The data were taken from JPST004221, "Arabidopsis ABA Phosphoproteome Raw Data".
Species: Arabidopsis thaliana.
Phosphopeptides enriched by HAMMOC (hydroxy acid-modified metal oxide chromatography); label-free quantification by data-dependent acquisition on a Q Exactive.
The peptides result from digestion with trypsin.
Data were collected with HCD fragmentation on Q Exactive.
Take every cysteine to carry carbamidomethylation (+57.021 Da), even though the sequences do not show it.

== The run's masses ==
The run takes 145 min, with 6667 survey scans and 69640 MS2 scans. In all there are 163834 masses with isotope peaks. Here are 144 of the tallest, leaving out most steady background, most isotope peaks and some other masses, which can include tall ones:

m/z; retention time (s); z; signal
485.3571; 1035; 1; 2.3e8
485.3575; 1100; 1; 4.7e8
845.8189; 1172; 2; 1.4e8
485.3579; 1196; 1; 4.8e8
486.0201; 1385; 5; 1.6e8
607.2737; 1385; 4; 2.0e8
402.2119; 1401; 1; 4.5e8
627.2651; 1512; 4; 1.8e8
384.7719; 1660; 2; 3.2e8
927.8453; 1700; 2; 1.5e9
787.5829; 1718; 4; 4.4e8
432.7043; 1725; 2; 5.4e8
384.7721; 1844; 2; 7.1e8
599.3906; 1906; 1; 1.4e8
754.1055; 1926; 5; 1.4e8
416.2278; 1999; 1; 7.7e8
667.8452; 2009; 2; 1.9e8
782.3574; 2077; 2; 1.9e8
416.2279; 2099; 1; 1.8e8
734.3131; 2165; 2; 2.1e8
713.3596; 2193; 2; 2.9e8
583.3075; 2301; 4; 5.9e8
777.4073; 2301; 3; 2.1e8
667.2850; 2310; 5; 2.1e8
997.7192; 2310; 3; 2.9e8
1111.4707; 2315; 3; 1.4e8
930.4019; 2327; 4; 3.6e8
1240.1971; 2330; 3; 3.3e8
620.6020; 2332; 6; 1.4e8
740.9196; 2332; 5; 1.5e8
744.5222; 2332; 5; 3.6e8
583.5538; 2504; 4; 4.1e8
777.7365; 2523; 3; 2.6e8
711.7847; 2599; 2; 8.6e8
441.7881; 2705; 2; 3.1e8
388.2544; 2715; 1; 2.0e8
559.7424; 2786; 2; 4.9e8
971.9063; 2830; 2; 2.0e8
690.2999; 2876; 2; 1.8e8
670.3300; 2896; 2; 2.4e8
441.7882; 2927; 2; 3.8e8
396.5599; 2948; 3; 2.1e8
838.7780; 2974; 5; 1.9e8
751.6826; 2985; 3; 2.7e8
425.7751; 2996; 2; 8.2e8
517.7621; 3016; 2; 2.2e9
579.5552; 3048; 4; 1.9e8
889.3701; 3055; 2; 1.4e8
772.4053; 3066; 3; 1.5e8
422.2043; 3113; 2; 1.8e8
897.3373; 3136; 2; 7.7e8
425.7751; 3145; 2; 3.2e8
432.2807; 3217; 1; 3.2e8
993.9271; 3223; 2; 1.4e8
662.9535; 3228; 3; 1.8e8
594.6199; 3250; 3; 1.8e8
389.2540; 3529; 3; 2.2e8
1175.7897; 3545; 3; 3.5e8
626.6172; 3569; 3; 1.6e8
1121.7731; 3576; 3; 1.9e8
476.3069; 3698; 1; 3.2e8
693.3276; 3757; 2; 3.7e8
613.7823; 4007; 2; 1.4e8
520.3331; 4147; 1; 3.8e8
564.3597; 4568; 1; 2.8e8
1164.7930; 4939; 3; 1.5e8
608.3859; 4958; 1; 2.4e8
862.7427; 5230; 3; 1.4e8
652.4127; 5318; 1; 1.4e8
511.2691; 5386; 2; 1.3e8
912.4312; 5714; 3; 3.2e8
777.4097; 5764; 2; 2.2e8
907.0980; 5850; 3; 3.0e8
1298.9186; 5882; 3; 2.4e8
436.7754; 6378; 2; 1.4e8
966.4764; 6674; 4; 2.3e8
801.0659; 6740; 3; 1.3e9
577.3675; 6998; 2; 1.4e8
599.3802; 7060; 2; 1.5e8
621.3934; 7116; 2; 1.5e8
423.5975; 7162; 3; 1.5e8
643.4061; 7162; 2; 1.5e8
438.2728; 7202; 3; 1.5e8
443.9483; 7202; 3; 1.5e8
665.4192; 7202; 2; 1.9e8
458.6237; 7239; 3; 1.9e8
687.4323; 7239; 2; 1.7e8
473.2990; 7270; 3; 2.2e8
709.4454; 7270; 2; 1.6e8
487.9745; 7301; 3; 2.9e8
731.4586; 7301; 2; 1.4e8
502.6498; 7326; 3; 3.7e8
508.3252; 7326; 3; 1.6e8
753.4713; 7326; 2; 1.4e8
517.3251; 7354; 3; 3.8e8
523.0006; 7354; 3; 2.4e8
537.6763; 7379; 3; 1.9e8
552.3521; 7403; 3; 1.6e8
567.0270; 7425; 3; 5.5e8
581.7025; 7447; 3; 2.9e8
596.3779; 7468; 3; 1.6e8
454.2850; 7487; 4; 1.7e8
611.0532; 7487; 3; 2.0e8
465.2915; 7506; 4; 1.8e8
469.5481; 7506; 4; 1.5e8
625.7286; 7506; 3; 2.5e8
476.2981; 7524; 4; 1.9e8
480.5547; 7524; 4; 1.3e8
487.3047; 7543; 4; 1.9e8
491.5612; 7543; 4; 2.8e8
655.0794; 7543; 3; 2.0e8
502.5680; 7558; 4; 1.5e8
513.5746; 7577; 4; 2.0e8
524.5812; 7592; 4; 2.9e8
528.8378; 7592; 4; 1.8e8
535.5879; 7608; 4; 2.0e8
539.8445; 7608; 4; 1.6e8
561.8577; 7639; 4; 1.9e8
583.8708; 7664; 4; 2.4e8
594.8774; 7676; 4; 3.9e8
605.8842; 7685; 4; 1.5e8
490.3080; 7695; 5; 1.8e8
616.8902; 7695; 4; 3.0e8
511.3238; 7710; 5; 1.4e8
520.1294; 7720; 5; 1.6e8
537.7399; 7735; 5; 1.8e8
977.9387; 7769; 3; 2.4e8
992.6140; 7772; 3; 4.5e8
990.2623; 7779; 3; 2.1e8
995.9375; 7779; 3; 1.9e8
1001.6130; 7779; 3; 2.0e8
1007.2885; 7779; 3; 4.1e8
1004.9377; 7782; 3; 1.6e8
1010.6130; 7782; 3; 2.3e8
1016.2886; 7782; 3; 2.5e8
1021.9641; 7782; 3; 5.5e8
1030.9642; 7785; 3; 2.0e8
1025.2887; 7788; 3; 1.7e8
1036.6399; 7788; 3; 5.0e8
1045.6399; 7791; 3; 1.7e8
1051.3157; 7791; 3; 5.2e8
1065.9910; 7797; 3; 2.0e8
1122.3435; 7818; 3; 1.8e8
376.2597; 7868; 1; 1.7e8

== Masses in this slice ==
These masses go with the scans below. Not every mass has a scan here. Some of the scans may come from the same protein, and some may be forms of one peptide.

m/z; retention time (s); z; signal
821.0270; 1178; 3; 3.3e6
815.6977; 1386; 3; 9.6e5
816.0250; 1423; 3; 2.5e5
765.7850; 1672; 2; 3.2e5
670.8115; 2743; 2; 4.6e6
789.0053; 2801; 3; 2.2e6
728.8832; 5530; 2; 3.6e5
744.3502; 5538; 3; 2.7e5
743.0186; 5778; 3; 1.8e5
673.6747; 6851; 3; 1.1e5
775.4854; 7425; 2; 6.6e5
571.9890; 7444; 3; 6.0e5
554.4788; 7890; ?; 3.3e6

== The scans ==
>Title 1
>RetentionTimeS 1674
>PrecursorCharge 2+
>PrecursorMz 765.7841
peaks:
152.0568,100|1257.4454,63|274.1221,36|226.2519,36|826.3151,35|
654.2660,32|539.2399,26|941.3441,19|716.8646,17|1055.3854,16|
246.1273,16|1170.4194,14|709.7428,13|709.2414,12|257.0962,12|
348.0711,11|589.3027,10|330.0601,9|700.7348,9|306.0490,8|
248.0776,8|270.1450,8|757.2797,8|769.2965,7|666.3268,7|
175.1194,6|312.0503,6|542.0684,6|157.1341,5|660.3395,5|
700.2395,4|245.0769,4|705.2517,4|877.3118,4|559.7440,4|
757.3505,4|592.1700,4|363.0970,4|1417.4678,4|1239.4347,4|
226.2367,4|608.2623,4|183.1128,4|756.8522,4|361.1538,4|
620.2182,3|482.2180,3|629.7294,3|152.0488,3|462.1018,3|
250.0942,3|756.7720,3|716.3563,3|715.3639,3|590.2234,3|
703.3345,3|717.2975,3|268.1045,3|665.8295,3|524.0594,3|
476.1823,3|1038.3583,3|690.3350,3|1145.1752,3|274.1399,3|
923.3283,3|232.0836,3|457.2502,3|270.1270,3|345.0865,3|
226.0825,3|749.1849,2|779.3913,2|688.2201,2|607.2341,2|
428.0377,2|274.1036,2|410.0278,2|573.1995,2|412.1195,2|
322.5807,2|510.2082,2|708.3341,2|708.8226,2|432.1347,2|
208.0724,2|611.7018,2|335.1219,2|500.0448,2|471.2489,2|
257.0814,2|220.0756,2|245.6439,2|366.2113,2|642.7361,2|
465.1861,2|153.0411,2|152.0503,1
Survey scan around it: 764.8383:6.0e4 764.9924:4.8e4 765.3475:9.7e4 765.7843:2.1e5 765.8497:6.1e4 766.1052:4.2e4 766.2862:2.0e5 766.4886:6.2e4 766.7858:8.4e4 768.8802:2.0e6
Peptide call: LCSDNDGDN[+0.9840]GCFR, almost certain
Assignments: y1 (175.12) | a2 (246.13) | b2 (274.12) | internal CSD-H2O (345.09) | b3 (361.15) | internal CSD (363.10) | internal SDND (432.13) | b4 (476.18) | y3 (482.22) | y4 (539.24) | b5-NH3 (573.20) | b5 (590.22) | y11-H2O²⁺ (620.22) | y5 (654.27) | b6-NH3 (688.22) | y12-H2O²⁺ (700.24) | y12-NH3²⁺ (700.73) | b6 (705.25) | y12²⁺ (709.24) | y12²⁺ 13C (709.74) | precursor-H2O²⁺ (756.77) | y6 (769.30) | y7 (826.32) | y8-H2O (923.33) | y8 (941.34) | y9-NH3 (1038.36) | y9 (1055.39) | y10 (1170.42) | y11-H2O (1239.43) | y11 (1257.45) | y12 (1417.47)

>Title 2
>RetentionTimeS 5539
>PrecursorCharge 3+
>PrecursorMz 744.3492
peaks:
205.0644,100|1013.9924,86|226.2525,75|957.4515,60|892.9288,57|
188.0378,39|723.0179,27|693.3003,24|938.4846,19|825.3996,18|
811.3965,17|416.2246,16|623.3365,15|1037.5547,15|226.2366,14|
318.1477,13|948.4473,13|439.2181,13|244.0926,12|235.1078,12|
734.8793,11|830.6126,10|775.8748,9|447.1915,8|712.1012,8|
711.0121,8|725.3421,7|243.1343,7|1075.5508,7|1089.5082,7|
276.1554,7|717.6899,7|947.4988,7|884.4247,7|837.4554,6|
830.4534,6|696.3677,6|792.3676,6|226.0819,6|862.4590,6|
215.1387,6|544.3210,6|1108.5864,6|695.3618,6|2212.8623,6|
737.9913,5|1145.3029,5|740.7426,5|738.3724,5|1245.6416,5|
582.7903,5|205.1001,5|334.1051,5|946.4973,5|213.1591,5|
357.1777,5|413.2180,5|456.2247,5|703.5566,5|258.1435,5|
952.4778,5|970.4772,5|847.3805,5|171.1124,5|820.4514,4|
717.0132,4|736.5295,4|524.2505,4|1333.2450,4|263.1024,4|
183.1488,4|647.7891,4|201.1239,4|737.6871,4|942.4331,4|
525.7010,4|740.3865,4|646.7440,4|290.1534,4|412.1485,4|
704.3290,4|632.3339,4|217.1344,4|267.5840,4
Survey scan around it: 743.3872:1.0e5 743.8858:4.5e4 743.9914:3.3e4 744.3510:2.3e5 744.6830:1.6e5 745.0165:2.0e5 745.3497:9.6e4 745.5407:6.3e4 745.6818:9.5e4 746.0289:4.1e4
Peptide call: GM[+15.9949]IEYAW[+3.9949]DHAVISDALYEK, highly likely
Assignments: internal AV (171.11) | internal IS (201.12) | b2 (205.06) | internal VI (213.16) | internal IE-CO (215.14) | internal YA (235.11) | internal IE (243.13) | y2-H2O (258.14) | y2 (276.16) | a3 (290.15) | b3 (318.15) | y3 (439.22) | b4 (447.19) | y5 (623.34) | precursor-CH4SO³⁺ (723.02) | y18³⁺ (725.34) | y6 (738.37) | y13²⁺ (775.87) | y14²⁺ (811.40) | y7 (825.40) | y15-NH3²⁺ (884.42) | y15²⁺ (892.93) | y8 (938.48) | y16-H2O²⁺ (948.45) | y16²⁺ (957.45) | y17²⁺ (1013.99) | y9 (1037.55) | y10 (1108.59) | y11 (1245.64)

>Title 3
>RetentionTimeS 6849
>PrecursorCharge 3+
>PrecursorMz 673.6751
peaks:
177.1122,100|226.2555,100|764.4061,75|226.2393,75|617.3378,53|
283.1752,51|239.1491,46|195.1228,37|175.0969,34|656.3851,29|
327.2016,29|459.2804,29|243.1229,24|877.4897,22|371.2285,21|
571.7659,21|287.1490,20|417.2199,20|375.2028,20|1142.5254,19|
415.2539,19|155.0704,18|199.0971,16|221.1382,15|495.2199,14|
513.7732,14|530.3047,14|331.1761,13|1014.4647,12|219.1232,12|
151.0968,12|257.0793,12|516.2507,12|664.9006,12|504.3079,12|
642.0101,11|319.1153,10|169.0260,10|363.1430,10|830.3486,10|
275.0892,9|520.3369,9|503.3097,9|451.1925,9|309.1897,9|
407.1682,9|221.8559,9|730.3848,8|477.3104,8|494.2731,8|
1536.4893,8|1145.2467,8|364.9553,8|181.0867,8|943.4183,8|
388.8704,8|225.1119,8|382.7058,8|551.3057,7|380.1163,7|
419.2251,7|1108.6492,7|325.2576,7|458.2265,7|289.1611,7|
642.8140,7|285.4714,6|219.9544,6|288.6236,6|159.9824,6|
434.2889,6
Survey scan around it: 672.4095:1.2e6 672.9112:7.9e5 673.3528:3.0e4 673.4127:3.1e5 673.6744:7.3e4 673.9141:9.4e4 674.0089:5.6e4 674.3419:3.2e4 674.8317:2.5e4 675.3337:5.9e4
Peptide call: VSS[+79.9663]PHELLAQLFSLQNR, more likely than not or VS[+79.9663]SPHELLAQLFSLQNR, less likely
The peaks do not settle the modification site.
Assignments (best match): y2 (289.16) | y6²⁺ (382.71) | y3 (417.22) | y8-H2O²⁺ (494.27) | y4 (530.30) | b10²⁺ (571.77) | y5 (617.34) | y6 (764.41) | b7 (830.35) | y7 (877.49) | b9 (1014.46) | b10 (1142.53)

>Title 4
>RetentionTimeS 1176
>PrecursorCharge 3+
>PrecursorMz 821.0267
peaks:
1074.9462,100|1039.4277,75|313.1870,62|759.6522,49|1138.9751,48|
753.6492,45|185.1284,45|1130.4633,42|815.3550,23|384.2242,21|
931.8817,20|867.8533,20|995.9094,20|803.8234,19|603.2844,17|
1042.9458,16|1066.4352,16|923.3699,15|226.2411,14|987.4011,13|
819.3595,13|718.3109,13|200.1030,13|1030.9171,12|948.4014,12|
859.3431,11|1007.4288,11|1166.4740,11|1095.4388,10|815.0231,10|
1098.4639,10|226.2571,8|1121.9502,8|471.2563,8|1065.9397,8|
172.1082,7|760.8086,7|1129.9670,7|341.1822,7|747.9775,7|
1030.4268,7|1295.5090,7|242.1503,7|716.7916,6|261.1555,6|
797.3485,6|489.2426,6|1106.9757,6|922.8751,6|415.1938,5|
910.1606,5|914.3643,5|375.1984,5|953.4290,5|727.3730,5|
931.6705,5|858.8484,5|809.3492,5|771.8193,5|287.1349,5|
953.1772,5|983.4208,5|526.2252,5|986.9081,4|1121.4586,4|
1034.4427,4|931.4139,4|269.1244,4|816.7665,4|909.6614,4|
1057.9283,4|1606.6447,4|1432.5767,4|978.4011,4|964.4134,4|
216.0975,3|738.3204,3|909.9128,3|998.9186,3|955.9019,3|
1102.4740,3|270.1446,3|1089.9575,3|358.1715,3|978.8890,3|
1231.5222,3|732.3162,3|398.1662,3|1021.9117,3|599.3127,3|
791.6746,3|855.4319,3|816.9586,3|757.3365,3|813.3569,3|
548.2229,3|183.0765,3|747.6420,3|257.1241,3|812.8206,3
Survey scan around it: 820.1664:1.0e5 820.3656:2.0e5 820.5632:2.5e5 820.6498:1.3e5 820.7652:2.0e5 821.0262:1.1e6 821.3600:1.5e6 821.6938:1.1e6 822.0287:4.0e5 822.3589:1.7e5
Peptide call: AIQASQQQSSHEAM[+15.9949]ETDNNNNK, almost certain
Assignments: internal QA-CO (172.11) | b2 (185.13) | internal QA (200.10) | internal SQ (216.10) | internal IQ (242.15) | internal QQ (257.12) | y2 (261.16) | internal QAS-H2O (269.12) | internal QAS (287.13) | b3 (313.19) | y3-NH3 (358.17) | y3 (375.20) | b4 (384.22) | internal QASQ (415.19) | b5 (471.26) | y4 (489.24) | y9²⁺ (548.22) | b6 (599.31) | y5 (603.28) | y12²⁺ (716.79) | y6 (718.31) | b7 (727.37) | b14²⁺ (757.34) | y20³⁺ (759.65) | y14-CH4SO²⁺ (771.82) | y21³⁺ (797.35) | y14²⁺ (803.82) | precursor-H2O³⁺ (815.02) | precursor-NH3³⁺ (815.36) | y7 (819.36) | b8 (855.43) | y15-H2O²⁺ (858.85) | y15-NH3²⁺ (859.34) | y15²⁺ (867.85) | y16-H2O²⁺ (922.88) | y16-NH3²⁺ (923.37) | y16²⁺ (931.88) | y8 (948.40) | b18-NH3²⁺ (978.40) | y17-NH3²⁺ (987.40) | y17²⁺ (995.91) | y18-CH4SO²⁺ (1007.43) | y18-H2O²⁺ (1030.43) | y18-NH3²⁺ (1030.92) | y18²⁺ (1039.43) | y19-CH4SO²⁺ (1042.95) | y19-H2O²⁺ (1065.94) | y19-NH3²⁺ (1066.44) | y19²⁺ (1074.95) | y9 (1095.44) | y10-CH4SO (1102.47) | y20-CH4SO²⁺ (1106.98) | y20-H2O²⁺ (1129.97) | y20-NH3²⁺ (1130.46) | y20²⁺ (1138.98) | y10 (1166.47) | y11-CH4SO (1231.52) | y11 (1295.51) | y12 (1432.58) | y14 (1606.64)

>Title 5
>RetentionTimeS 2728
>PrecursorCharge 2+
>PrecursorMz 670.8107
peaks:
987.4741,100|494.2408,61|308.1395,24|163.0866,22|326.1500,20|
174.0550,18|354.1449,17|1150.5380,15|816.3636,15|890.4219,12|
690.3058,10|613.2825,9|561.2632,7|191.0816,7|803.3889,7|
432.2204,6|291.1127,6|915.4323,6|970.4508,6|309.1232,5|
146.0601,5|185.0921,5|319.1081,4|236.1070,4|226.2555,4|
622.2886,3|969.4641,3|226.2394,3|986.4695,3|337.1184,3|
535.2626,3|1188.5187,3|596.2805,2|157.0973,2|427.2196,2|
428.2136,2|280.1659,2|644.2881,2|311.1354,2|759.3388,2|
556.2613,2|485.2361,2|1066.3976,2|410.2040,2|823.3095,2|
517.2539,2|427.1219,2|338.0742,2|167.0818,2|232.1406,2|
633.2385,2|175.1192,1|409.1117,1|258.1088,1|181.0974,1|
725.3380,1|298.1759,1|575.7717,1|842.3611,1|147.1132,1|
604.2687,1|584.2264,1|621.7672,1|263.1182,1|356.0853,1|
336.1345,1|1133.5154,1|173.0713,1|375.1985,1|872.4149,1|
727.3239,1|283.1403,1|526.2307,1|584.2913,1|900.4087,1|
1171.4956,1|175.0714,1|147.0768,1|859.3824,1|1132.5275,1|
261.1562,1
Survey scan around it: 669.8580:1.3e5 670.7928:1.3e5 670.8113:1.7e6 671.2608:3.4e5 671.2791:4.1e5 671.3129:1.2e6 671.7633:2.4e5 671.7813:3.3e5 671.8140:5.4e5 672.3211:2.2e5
Peptide call: no peptide assigned

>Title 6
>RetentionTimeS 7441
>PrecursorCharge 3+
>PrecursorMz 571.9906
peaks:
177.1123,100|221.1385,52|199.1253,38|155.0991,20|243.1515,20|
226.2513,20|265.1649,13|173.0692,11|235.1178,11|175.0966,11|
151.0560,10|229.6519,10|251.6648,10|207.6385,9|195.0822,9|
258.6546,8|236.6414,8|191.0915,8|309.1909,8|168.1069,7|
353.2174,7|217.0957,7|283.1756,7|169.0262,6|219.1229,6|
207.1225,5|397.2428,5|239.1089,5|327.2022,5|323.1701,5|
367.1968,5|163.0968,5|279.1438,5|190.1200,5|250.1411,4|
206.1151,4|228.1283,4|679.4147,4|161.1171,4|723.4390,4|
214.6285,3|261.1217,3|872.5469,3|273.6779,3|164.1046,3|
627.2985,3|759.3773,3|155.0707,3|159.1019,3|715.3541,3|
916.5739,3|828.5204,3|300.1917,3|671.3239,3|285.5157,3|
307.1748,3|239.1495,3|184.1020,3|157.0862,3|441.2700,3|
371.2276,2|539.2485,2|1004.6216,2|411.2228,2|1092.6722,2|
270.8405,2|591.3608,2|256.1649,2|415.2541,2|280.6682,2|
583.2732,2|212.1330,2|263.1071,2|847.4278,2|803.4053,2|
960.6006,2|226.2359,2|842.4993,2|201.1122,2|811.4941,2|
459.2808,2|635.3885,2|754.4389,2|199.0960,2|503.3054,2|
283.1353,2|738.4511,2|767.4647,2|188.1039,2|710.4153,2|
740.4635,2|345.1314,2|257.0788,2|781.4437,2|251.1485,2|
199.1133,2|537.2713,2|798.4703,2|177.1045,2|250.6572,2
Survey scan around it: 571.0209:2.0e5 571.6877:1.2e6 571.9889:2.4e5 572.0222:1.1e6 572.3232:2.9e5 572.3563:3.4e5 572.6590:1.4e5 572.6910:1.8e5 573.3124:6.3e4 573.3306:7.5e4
Peptide call: unidentified

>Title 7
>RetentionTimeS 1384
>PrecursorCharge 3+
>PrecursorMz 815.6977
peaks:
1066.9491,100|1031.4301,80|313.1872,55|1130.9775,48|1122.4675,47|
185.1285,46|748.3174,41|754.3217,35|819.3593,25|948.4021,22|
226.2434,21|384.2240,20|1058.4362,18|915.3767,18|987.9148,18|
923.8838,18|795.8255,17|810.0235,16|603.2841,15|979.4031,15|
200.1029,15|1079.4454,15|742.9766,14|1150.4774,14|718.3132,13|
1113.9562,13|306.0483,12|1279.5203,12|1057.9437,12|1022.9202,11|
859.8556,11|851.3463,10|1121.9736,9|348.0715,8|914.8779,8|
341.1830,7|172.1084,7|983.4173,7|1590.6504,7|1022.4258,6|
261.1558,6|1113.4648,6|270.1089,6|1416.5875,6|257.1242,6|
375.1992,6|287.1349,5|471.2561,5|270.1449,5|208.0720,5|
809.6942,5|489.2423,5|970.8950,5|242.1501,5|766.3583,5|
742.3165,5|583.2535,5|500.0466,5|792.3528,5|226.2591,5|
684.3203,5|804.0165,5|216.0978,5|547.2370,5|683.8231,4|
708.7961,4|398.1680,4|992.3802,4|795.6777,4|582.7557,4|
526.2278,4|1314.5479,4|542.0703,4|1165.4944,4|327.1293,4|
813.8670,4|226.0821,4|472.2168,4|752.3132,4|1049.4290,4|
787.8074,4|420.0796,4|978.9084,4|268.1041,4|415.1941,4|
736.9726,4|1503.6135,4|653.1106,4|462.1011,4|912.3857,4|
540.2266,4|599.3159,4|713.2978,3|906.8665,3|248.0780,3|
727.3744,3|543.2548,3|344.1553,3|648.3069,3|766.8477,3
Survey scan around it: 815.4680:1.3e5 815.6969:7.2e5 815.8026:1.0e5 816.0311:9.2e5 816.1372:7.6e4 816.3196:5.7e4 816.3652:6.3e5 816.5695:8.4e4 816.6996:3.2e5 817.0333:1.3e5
Against scan 4, this peptide measures about 15.99 Da lighter. Shared peaks include scan 4's b7, y2, y3, y4, y5, y6, y7 and y8. Moved by the same mass, divided by the ion's charge: that scan's y9 to 1079.45, y9²⁺ to 540.23, y10 to 1150.48, y11 to 1279.52, y12 to 1416.59.
Peptide call: AIQASQQQSSHEAMETDNNNNK, almost certain
Assignments: internal QA-CO (172.11) | b2 (185.13) | internal QA (200.10) | internal SQ (216.10) | internal IQ (242.15) | internal QQ (257.12) | y2 (261.16) | internal QAS (287.13) | b3 (313.19) | internal SQQ (344.16) | y3 (375.20) | b4 (384.22) | internal QASQ (415.19) | b5 (471.26) | y4-NH3 (472.22) | y4 (489.24) | y9²⁺ (540.23) | b6 (599.32) | y5 (603.28) | b12²⁺ (648.31) | b13²⁺ (683.82) | b13²⁺ 13C (684.32) | y12²⁺ (708.80) | y6 (718.31) | b7 (727.37) | y13²⁺ (752.31) | y20³⁺ (754.32) | y14²⁺ (795.83) | precursor-H2O³⁺ (809.69) | precursor-NH3³⁺ (810.02) | b15²⁺ (813.87) | y7 (819.36) | y15-NH3²⁺ (851.35) | y15²⁺ (859.86) | y16-H2O²⁺ (914.88) | y16-NH3²⁺ (915.38) | y16²⁺ (923.88) | y8 (948.40) | y17-NH3²⁺ (979.40) | y17²⁺ (987.91) | y18-H2O²⁺ (1022.43) | y18-NH3²⁺ (1022.92) | y18²⁺ (1031.43) | y19-H2O²⁺ (1057.94) | y19-NH3²⁺ (1058.44) | y19²⁺ (1066.95) | y9 (1079.45) | y20-H2O²⁺ (1121.97) | y20-NH3²⁺ (1122.47) | y20²⁺ (1130.98) | y10 (1150.48) | y11 (1279.52) | y12 (1416.59) | y13 (1503.61) | y14 (1590.65)

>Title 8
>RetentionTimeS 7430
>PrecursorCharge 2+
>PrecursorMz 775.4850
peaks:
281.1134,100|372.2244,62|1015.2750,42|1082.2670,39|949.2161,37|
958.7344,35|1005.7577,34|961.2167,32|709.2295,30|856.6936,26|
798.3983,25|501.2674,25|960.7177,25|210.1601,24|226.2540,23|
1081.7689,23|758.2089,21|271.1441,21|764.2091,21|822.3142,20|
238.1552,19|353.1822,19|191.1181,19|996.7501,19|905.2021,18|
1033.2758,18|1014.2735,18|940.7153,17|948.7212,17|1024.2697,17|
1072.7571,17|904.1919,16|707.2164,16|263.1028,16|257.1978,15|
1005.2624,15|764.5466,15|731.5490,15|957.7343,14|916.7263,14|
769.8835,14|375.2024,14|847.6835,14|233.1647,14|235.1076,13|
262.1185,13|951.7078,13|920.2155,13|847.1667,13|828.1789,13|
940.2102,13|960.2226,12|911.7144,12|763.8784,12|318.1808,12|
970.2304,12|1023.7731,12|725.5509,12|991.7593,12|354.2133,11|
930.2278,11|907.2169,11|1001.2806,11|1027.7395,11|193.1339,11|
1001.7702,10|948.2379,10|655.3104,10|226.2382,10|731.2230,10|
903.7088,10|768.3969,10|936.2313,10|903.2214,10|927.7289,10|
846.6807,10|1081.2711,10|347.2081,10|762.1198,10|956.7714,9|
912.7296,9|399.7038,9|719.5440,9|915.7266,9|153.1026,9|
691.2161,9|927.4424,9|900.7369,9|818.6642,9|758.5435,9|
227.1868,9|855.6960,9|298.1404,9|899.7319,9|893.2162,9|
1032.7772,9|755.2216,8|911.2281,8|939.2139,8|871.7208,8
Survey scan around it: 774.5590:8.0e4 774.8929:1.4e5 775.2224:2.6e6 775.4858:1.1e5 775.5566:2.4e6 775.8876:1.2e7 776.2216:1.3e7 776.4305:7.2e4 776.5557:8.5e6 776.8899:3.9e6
Peptide call: no confident match

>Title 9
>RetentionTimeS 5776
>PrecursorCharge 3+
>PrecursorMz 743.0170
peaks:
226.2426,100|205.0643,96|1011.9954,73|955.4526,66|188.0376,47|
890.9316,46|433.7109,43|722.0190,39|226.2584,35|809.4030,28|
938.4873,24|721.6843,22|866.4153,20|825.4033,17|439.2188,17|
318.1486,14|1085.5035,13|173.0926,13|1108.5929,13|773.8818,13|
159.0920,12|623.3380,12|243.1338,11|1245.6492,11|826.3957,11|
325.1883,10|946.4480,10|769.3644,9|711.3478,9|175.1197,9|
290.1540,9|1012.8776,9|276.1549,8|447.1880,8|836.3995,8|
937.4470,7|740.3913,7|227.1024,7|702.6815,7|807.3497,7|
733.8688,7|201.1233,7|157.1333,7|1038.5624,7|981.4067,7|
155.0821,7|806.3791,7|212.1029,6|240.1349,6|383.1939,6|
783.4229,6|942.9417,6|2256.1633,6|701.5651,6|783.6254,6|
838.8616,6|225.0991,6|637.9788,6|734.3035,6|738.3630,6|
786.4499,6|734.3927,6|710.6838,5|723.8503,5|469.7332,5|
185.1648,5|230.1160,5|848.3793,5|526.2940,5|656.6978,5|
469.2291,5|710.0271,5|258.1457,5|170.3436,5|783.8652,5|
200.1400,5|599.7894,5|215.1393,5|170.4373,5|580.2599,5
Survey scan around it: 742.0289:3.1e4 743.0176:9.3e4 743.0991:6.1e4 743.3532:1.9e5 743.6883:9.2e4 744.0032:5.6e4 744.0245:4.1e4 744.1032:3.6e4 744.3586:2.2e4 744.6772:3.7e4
Relative to scan 2, this peptide measures about 4.00 Da lighter. The peaks in common include that scan's y2, y3, y5, y6, y7, y8, y10 and y11. Shifted by that mass, divided by the ion's charge: that scan's y13²⁺ to 773.88, y14²⁺ to 809.40, y15²⁺ to 890.93, y16²⁺ to 955.45, y17²⁺ to 1012.00.
Peptide call: GM[+15.9949]IEYAWDHAVISDALYEK, almost certain
Assignments: W immonium (159.09) | internal IS (201.12) | b2 (205.06) | internal IE-CO (215.14) | internal IE (243.13) | y2-H2O (258.15) | y2 (276.15) | a3 (290.15) | b3 (318.15) | b4-CH4SO (383.19) | y3 (439.22) | b4 (447.19) | y5 (623.34) | precursor-CH4SO³⁺ (721.68) | precursor-CH4SO³⁺ 13C (722.02) | y6 (738.36) | y13²⁺ (773.88) | y14²⁺ (809.40) | y7 (825.40) | y15²⁺ (890.93) | y8 (938.49) | y16-H2O²⁺ (946.45) | y16²⁺ (955.45) | y17²⁺ (1012.00) | y18²⁺ (1085.50) | y10 (1108.59) | y11 (1245.65)

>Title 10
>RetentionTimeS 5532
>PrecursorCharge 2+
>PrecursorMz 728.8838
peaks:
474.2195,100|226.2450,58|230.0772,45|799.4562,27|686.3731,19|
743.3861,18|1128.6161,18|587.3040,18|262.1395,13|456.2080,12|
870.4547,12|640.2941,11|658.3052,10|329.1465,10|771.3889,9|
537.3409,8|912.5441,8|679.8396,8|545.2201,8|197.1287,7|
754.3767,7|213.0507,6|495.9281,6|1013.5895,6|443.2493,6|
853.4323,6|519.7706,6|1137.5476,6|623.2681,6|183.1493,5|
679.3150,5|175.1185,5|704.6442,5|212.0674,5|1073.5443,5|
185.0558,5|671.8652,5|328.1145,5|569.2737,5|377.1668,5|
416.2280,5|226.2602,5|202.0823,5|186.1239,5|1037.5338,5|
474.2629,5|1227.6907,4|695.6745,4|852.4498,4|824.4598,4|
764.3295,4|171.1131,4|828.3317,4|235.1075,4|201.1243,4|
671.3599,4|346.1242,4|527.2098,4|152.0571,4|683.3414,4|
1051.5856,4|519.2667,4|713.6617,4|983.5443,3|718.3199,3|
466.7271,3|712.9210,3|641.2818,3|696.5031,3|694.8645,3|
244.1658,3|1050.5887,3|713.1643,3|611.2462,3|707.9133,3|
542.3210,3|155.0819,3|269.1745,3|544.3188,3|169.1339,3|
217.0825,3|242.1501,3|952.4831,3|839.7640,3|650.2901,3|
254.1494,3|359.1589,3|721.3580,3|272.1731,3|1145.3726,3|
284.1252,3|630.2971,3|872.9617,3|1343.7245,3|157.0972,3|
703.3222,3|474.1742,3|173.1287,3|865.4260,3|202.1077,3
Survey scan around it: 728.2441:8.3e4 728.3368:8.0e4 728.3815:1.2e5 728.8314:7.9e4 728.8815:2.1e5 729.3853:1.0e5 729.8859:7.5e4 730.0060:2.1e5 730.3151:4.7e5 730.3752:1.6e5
Peptide call: DNVDTLIVIPN[+0.9840]DK, almost certain
Assignments: a2 (202.08) | b2-H2O (212.07) | b2-NH3 (213.05) | internal DT (217.08) | b2 (230.08) | y2 (262.14) | internal PN[+0.9840]D (328.11) | b3 (329.15) | y3-H2O (359.16) | y3 (377.17) | internal DTLI (443.25) | y4-H2O (456.21) | y4 (474.22) | b5-H2O (527.21) | b5 (545.22) | y5 (587.30) | b6-H2O (640.29) | b6-NH3 (641.28) | b6 (658.31) | y6 (686.37) | b7 (771.39) | y7 (799.46) | b8-H2O (852.45) | b8-NH3 (853.43) | b8 (870.45) | y8 (912.54) | b9 (983.54) | y9 (1013.59) | y10 (1128.62) | y11 (1227.69)

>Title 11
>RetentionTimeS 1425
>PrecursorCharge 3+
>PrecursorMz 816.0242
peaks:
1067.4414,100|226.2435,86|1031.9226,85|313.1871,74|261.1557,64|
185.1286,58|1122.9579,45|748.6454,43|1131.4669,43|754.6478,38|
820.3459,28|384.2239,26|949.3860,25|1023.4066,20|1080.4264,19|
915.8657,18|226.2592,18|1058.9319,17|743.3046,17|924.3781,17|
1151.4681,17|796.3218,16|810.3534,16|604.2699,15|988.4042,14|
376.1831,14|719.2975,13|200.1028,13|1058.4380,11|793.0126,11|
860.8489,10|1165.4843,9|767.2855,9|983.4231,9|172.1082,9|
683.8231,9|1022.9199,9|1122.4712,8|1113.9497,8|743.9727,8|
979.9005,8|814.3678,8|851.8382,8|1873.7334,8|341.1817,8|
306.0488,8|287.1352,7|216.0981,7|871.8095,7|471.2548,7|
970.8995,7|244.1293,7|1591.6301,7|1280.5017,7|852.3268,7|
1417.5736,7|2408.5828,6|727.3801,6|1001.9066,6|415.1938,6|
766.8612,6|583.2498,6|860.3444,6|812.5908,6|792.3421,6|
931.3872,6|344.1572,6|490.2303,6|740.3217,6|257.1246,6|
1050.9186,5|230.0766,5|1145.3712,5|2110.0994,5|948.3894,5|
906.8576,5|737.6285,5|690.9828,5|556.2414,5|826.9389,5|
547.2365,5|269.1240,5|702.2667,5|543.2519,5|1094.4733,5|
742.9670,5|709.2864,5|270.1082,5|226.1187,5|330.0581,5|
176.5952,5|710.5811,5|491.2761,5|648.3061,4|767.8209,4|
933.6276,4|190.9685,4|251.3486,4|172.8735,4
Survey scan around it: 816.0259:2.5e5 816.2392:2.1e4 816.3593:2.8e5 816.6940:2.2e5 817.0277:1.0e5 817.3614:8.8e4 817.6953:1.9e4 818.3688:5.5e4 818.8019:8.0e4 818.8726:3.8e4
Against scan 7, the neutral mass is about 0.98 Da heavier. The peaks in common include that scan's b2, b3, b4, b5, b7, b12²⁺, b13²⁺ and y2. Moved by the same mass: that scan's y3 to 376.18, y4 to 490.23, y5 to 604.27, y6 to 719.30, y7 to 820.35.
Peptide call: AIQASQQQSSHEAMETDNNN[+0.9840]NK, highly likely
Assignments: internal QA-CO (172.11) | b2 (185.13) | internal QA (200.10) | internal SQ (216.10) | internal DN (230.08) | y2-NH3 (244.13) | internal QQ (257.12) | y2 (261.16) | internal QAS-H2O (269.12) | internal QAS (287.14) | b3 (313.19) | internal SQQ (344.16) | y3 (376.18) | b4 (384.22) | internal QASQ (415.19) | b5 (471.25) | y4 (490.23) | y5 (604.27) | b12²⁺ (648.31) | b13²⁺ (683.82) | y6-NH3 (702.27) | y12²⁺ (709.29) | y6 (719.30) | b7 (727.38) | y20³⁺ (754.65) | y21³⁺ (792.34) | y14²⁺ (796.32) | precursor-NH3³⁺ (810.35) | y7 (820.35) | y15-NH3²⁺ (851.84) | y15²⁺ (860.34) | y15²⁺ 13C (860.85) | y16-NH3²⁺ (915.87) | y16²⁺ (924.38) | y8-H2O (931.39) | y8 (949.39) | y17-NH3²⁺ (979.90) | y17²⁺ (988.40) | y18-H2O²⁺ (1022.92) | y18-NH3²⁺ (1023.41) | y18²⁺ (1031.92) | y19-H2O²⁺ (1058.44) | y19-NH3²⁺ (1058.93) | y19²⁺ (1067.44) | y9 (1080.43) | y20-H2O²⁺ (1122.47) | y20-NH3²⁺ (1122.96) | y20²⁺ (1131.47) | y10 (1151.47) | y11 (1280.50) | y12 (1417.57) | y14 (1591.63)

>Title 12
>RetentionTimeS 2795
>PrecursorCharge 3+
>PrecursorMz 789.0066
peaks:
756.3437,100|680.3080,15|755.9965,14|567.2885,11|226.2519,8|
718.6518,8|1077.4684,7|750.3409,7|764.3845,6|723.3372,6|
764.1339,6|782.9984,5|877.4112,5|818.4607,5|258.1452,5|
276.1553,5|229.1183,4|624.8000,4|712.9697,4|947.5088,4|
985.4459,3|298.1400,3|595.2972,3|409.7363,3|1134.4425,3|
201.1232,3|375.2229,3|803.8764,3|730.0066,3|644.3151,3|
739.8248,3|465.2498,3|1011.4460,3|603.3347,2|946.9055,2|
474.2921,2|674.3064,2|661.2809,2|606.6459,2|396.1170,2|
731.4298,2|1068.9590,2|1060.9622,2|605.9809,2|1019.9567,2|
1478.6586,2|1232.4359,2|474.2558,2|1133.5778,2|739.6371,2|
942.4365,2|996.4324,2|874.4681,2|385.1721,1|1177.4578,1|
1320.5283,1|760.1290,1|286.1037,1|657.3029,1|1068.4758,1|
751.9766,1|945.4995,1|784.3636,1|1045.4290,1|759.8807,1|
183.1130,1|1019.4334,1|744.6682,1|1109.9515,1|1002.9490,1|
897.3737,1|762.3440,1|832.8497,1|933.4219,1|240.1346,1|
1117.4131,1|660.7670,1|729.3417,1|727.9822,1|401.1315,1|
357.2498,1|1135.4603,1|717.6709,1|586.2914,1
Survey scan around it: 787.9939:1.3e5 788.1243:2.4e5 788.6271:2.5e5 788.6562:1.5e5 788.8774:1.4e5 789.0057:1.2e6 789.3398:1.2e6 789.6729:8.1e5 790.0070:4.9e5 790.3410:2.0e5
Peptide call: LDS[+79.9663]SEFKDDDGEESKEVVEK, almost certain
Assignments: a2 (201.12) | b2 (229.12) | y2-H2O (258.15) | y2 (276.16) | b3-H3PO4 (298.14) | y3 (375.22) | b4-H3PO4 (385.17) | b3 (396.12) | y7²⁺ (409.74) | y8-H2O²⁺ (465.25) | y8²⁺ (474.26) | y4 (474.29) | y10²⁺ (567.29) | y5 (603.33) | y11²⁺ (624.80) | y17³⁺ (657.30) | b12-H3PO4²⁺ (660.77) | b6-H3PO4 (661.28) | y18³⁺ (712.97) | y6 (731.43) | y13²⁺ (739.82) | precursor-H3PO4³⁺ (756.34) | precursor-H2O³⁺ (783.00) | y14²⁺ (803.88) | y7 (818.46) | b15-H3PO4²⁺ (832.85) | y15²⁺ (877.41) | b16-H3PO4²⁺ (897.37) | y16-NH3²⁺ (933.42) | b17-H3PO4²⁺ (946.91) | y8 (947.51) | y17²⁺ (985.45) | b18-H3PO4²⁺ (996.43) | b9-H3PO4 (1019.43) | y18-H3PO4²⁺ (1019.96) | b18²⁺ (1045.43) | b19-H3PO4²⁺ (1060.96) | y19-H3PO4²⁺ (1077.47) | b19²⁺ (1109.95) | b9 (1117.41) | y10 (1133.58) | b10 (1232.44) | b12-H3PO4 (1320.53) | y13 (1478.66)

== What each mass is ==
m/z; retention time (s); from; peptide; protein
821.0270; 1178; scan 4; AIQASQQQSSHEAM[+15.9949]ETDNNNNK; hypothetical protein (A0A7G2F6T4)
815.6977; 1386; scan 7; AIQASQQQSSHEAMETDNNNNK; hypothetical protein (A0A7G2F6T4)
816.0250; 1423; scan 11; AIQASQQQSSHEAMETDNNN[+0.9840]NK; hypothetical protein (A0A7G2F6T4)
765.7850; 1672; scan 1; LCSDNDGDN[+0.9840]GCFR; SCPL34
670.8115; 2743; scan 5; not assigned; -
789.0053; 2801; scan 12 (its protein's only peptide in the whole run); LDS[+79.9663]SEFKDDDGEESKEVVEK; Uncharacterized protein (A0A654F1J3) (rests on one peptide)
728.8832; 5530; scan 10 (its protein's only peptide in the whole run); DNVDTLIVIPN[+0.9840]DK; FTSZ2-1 (or a close relative) (rests on one peptide)
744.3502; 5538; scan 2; GM[+15.9949]IEYAW[+3.9949]DHAVISDALYEK; SCPL34
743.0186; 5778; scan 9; GM[+15.9949]IEYAWDHAVISDALYEK; SCPL34
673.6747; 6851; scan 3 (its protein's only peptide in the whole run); VSS[+79.9663]PHELLAQLFSLQNR (site uncertain); hypothetical protein (A0A7G2F315) (rests on one peptide)
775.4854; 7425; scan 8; not assigned; -
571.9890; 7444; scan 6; not assigned; -
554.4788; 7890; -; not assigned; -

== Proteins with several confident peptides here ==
- Scans 1, 2 and 9: 2 peptides of Serine carboxypeptidase-like 34 (SCPL34, Q0WPR4). These scans cover residues 28-40 and 246-264 of its 499 residues.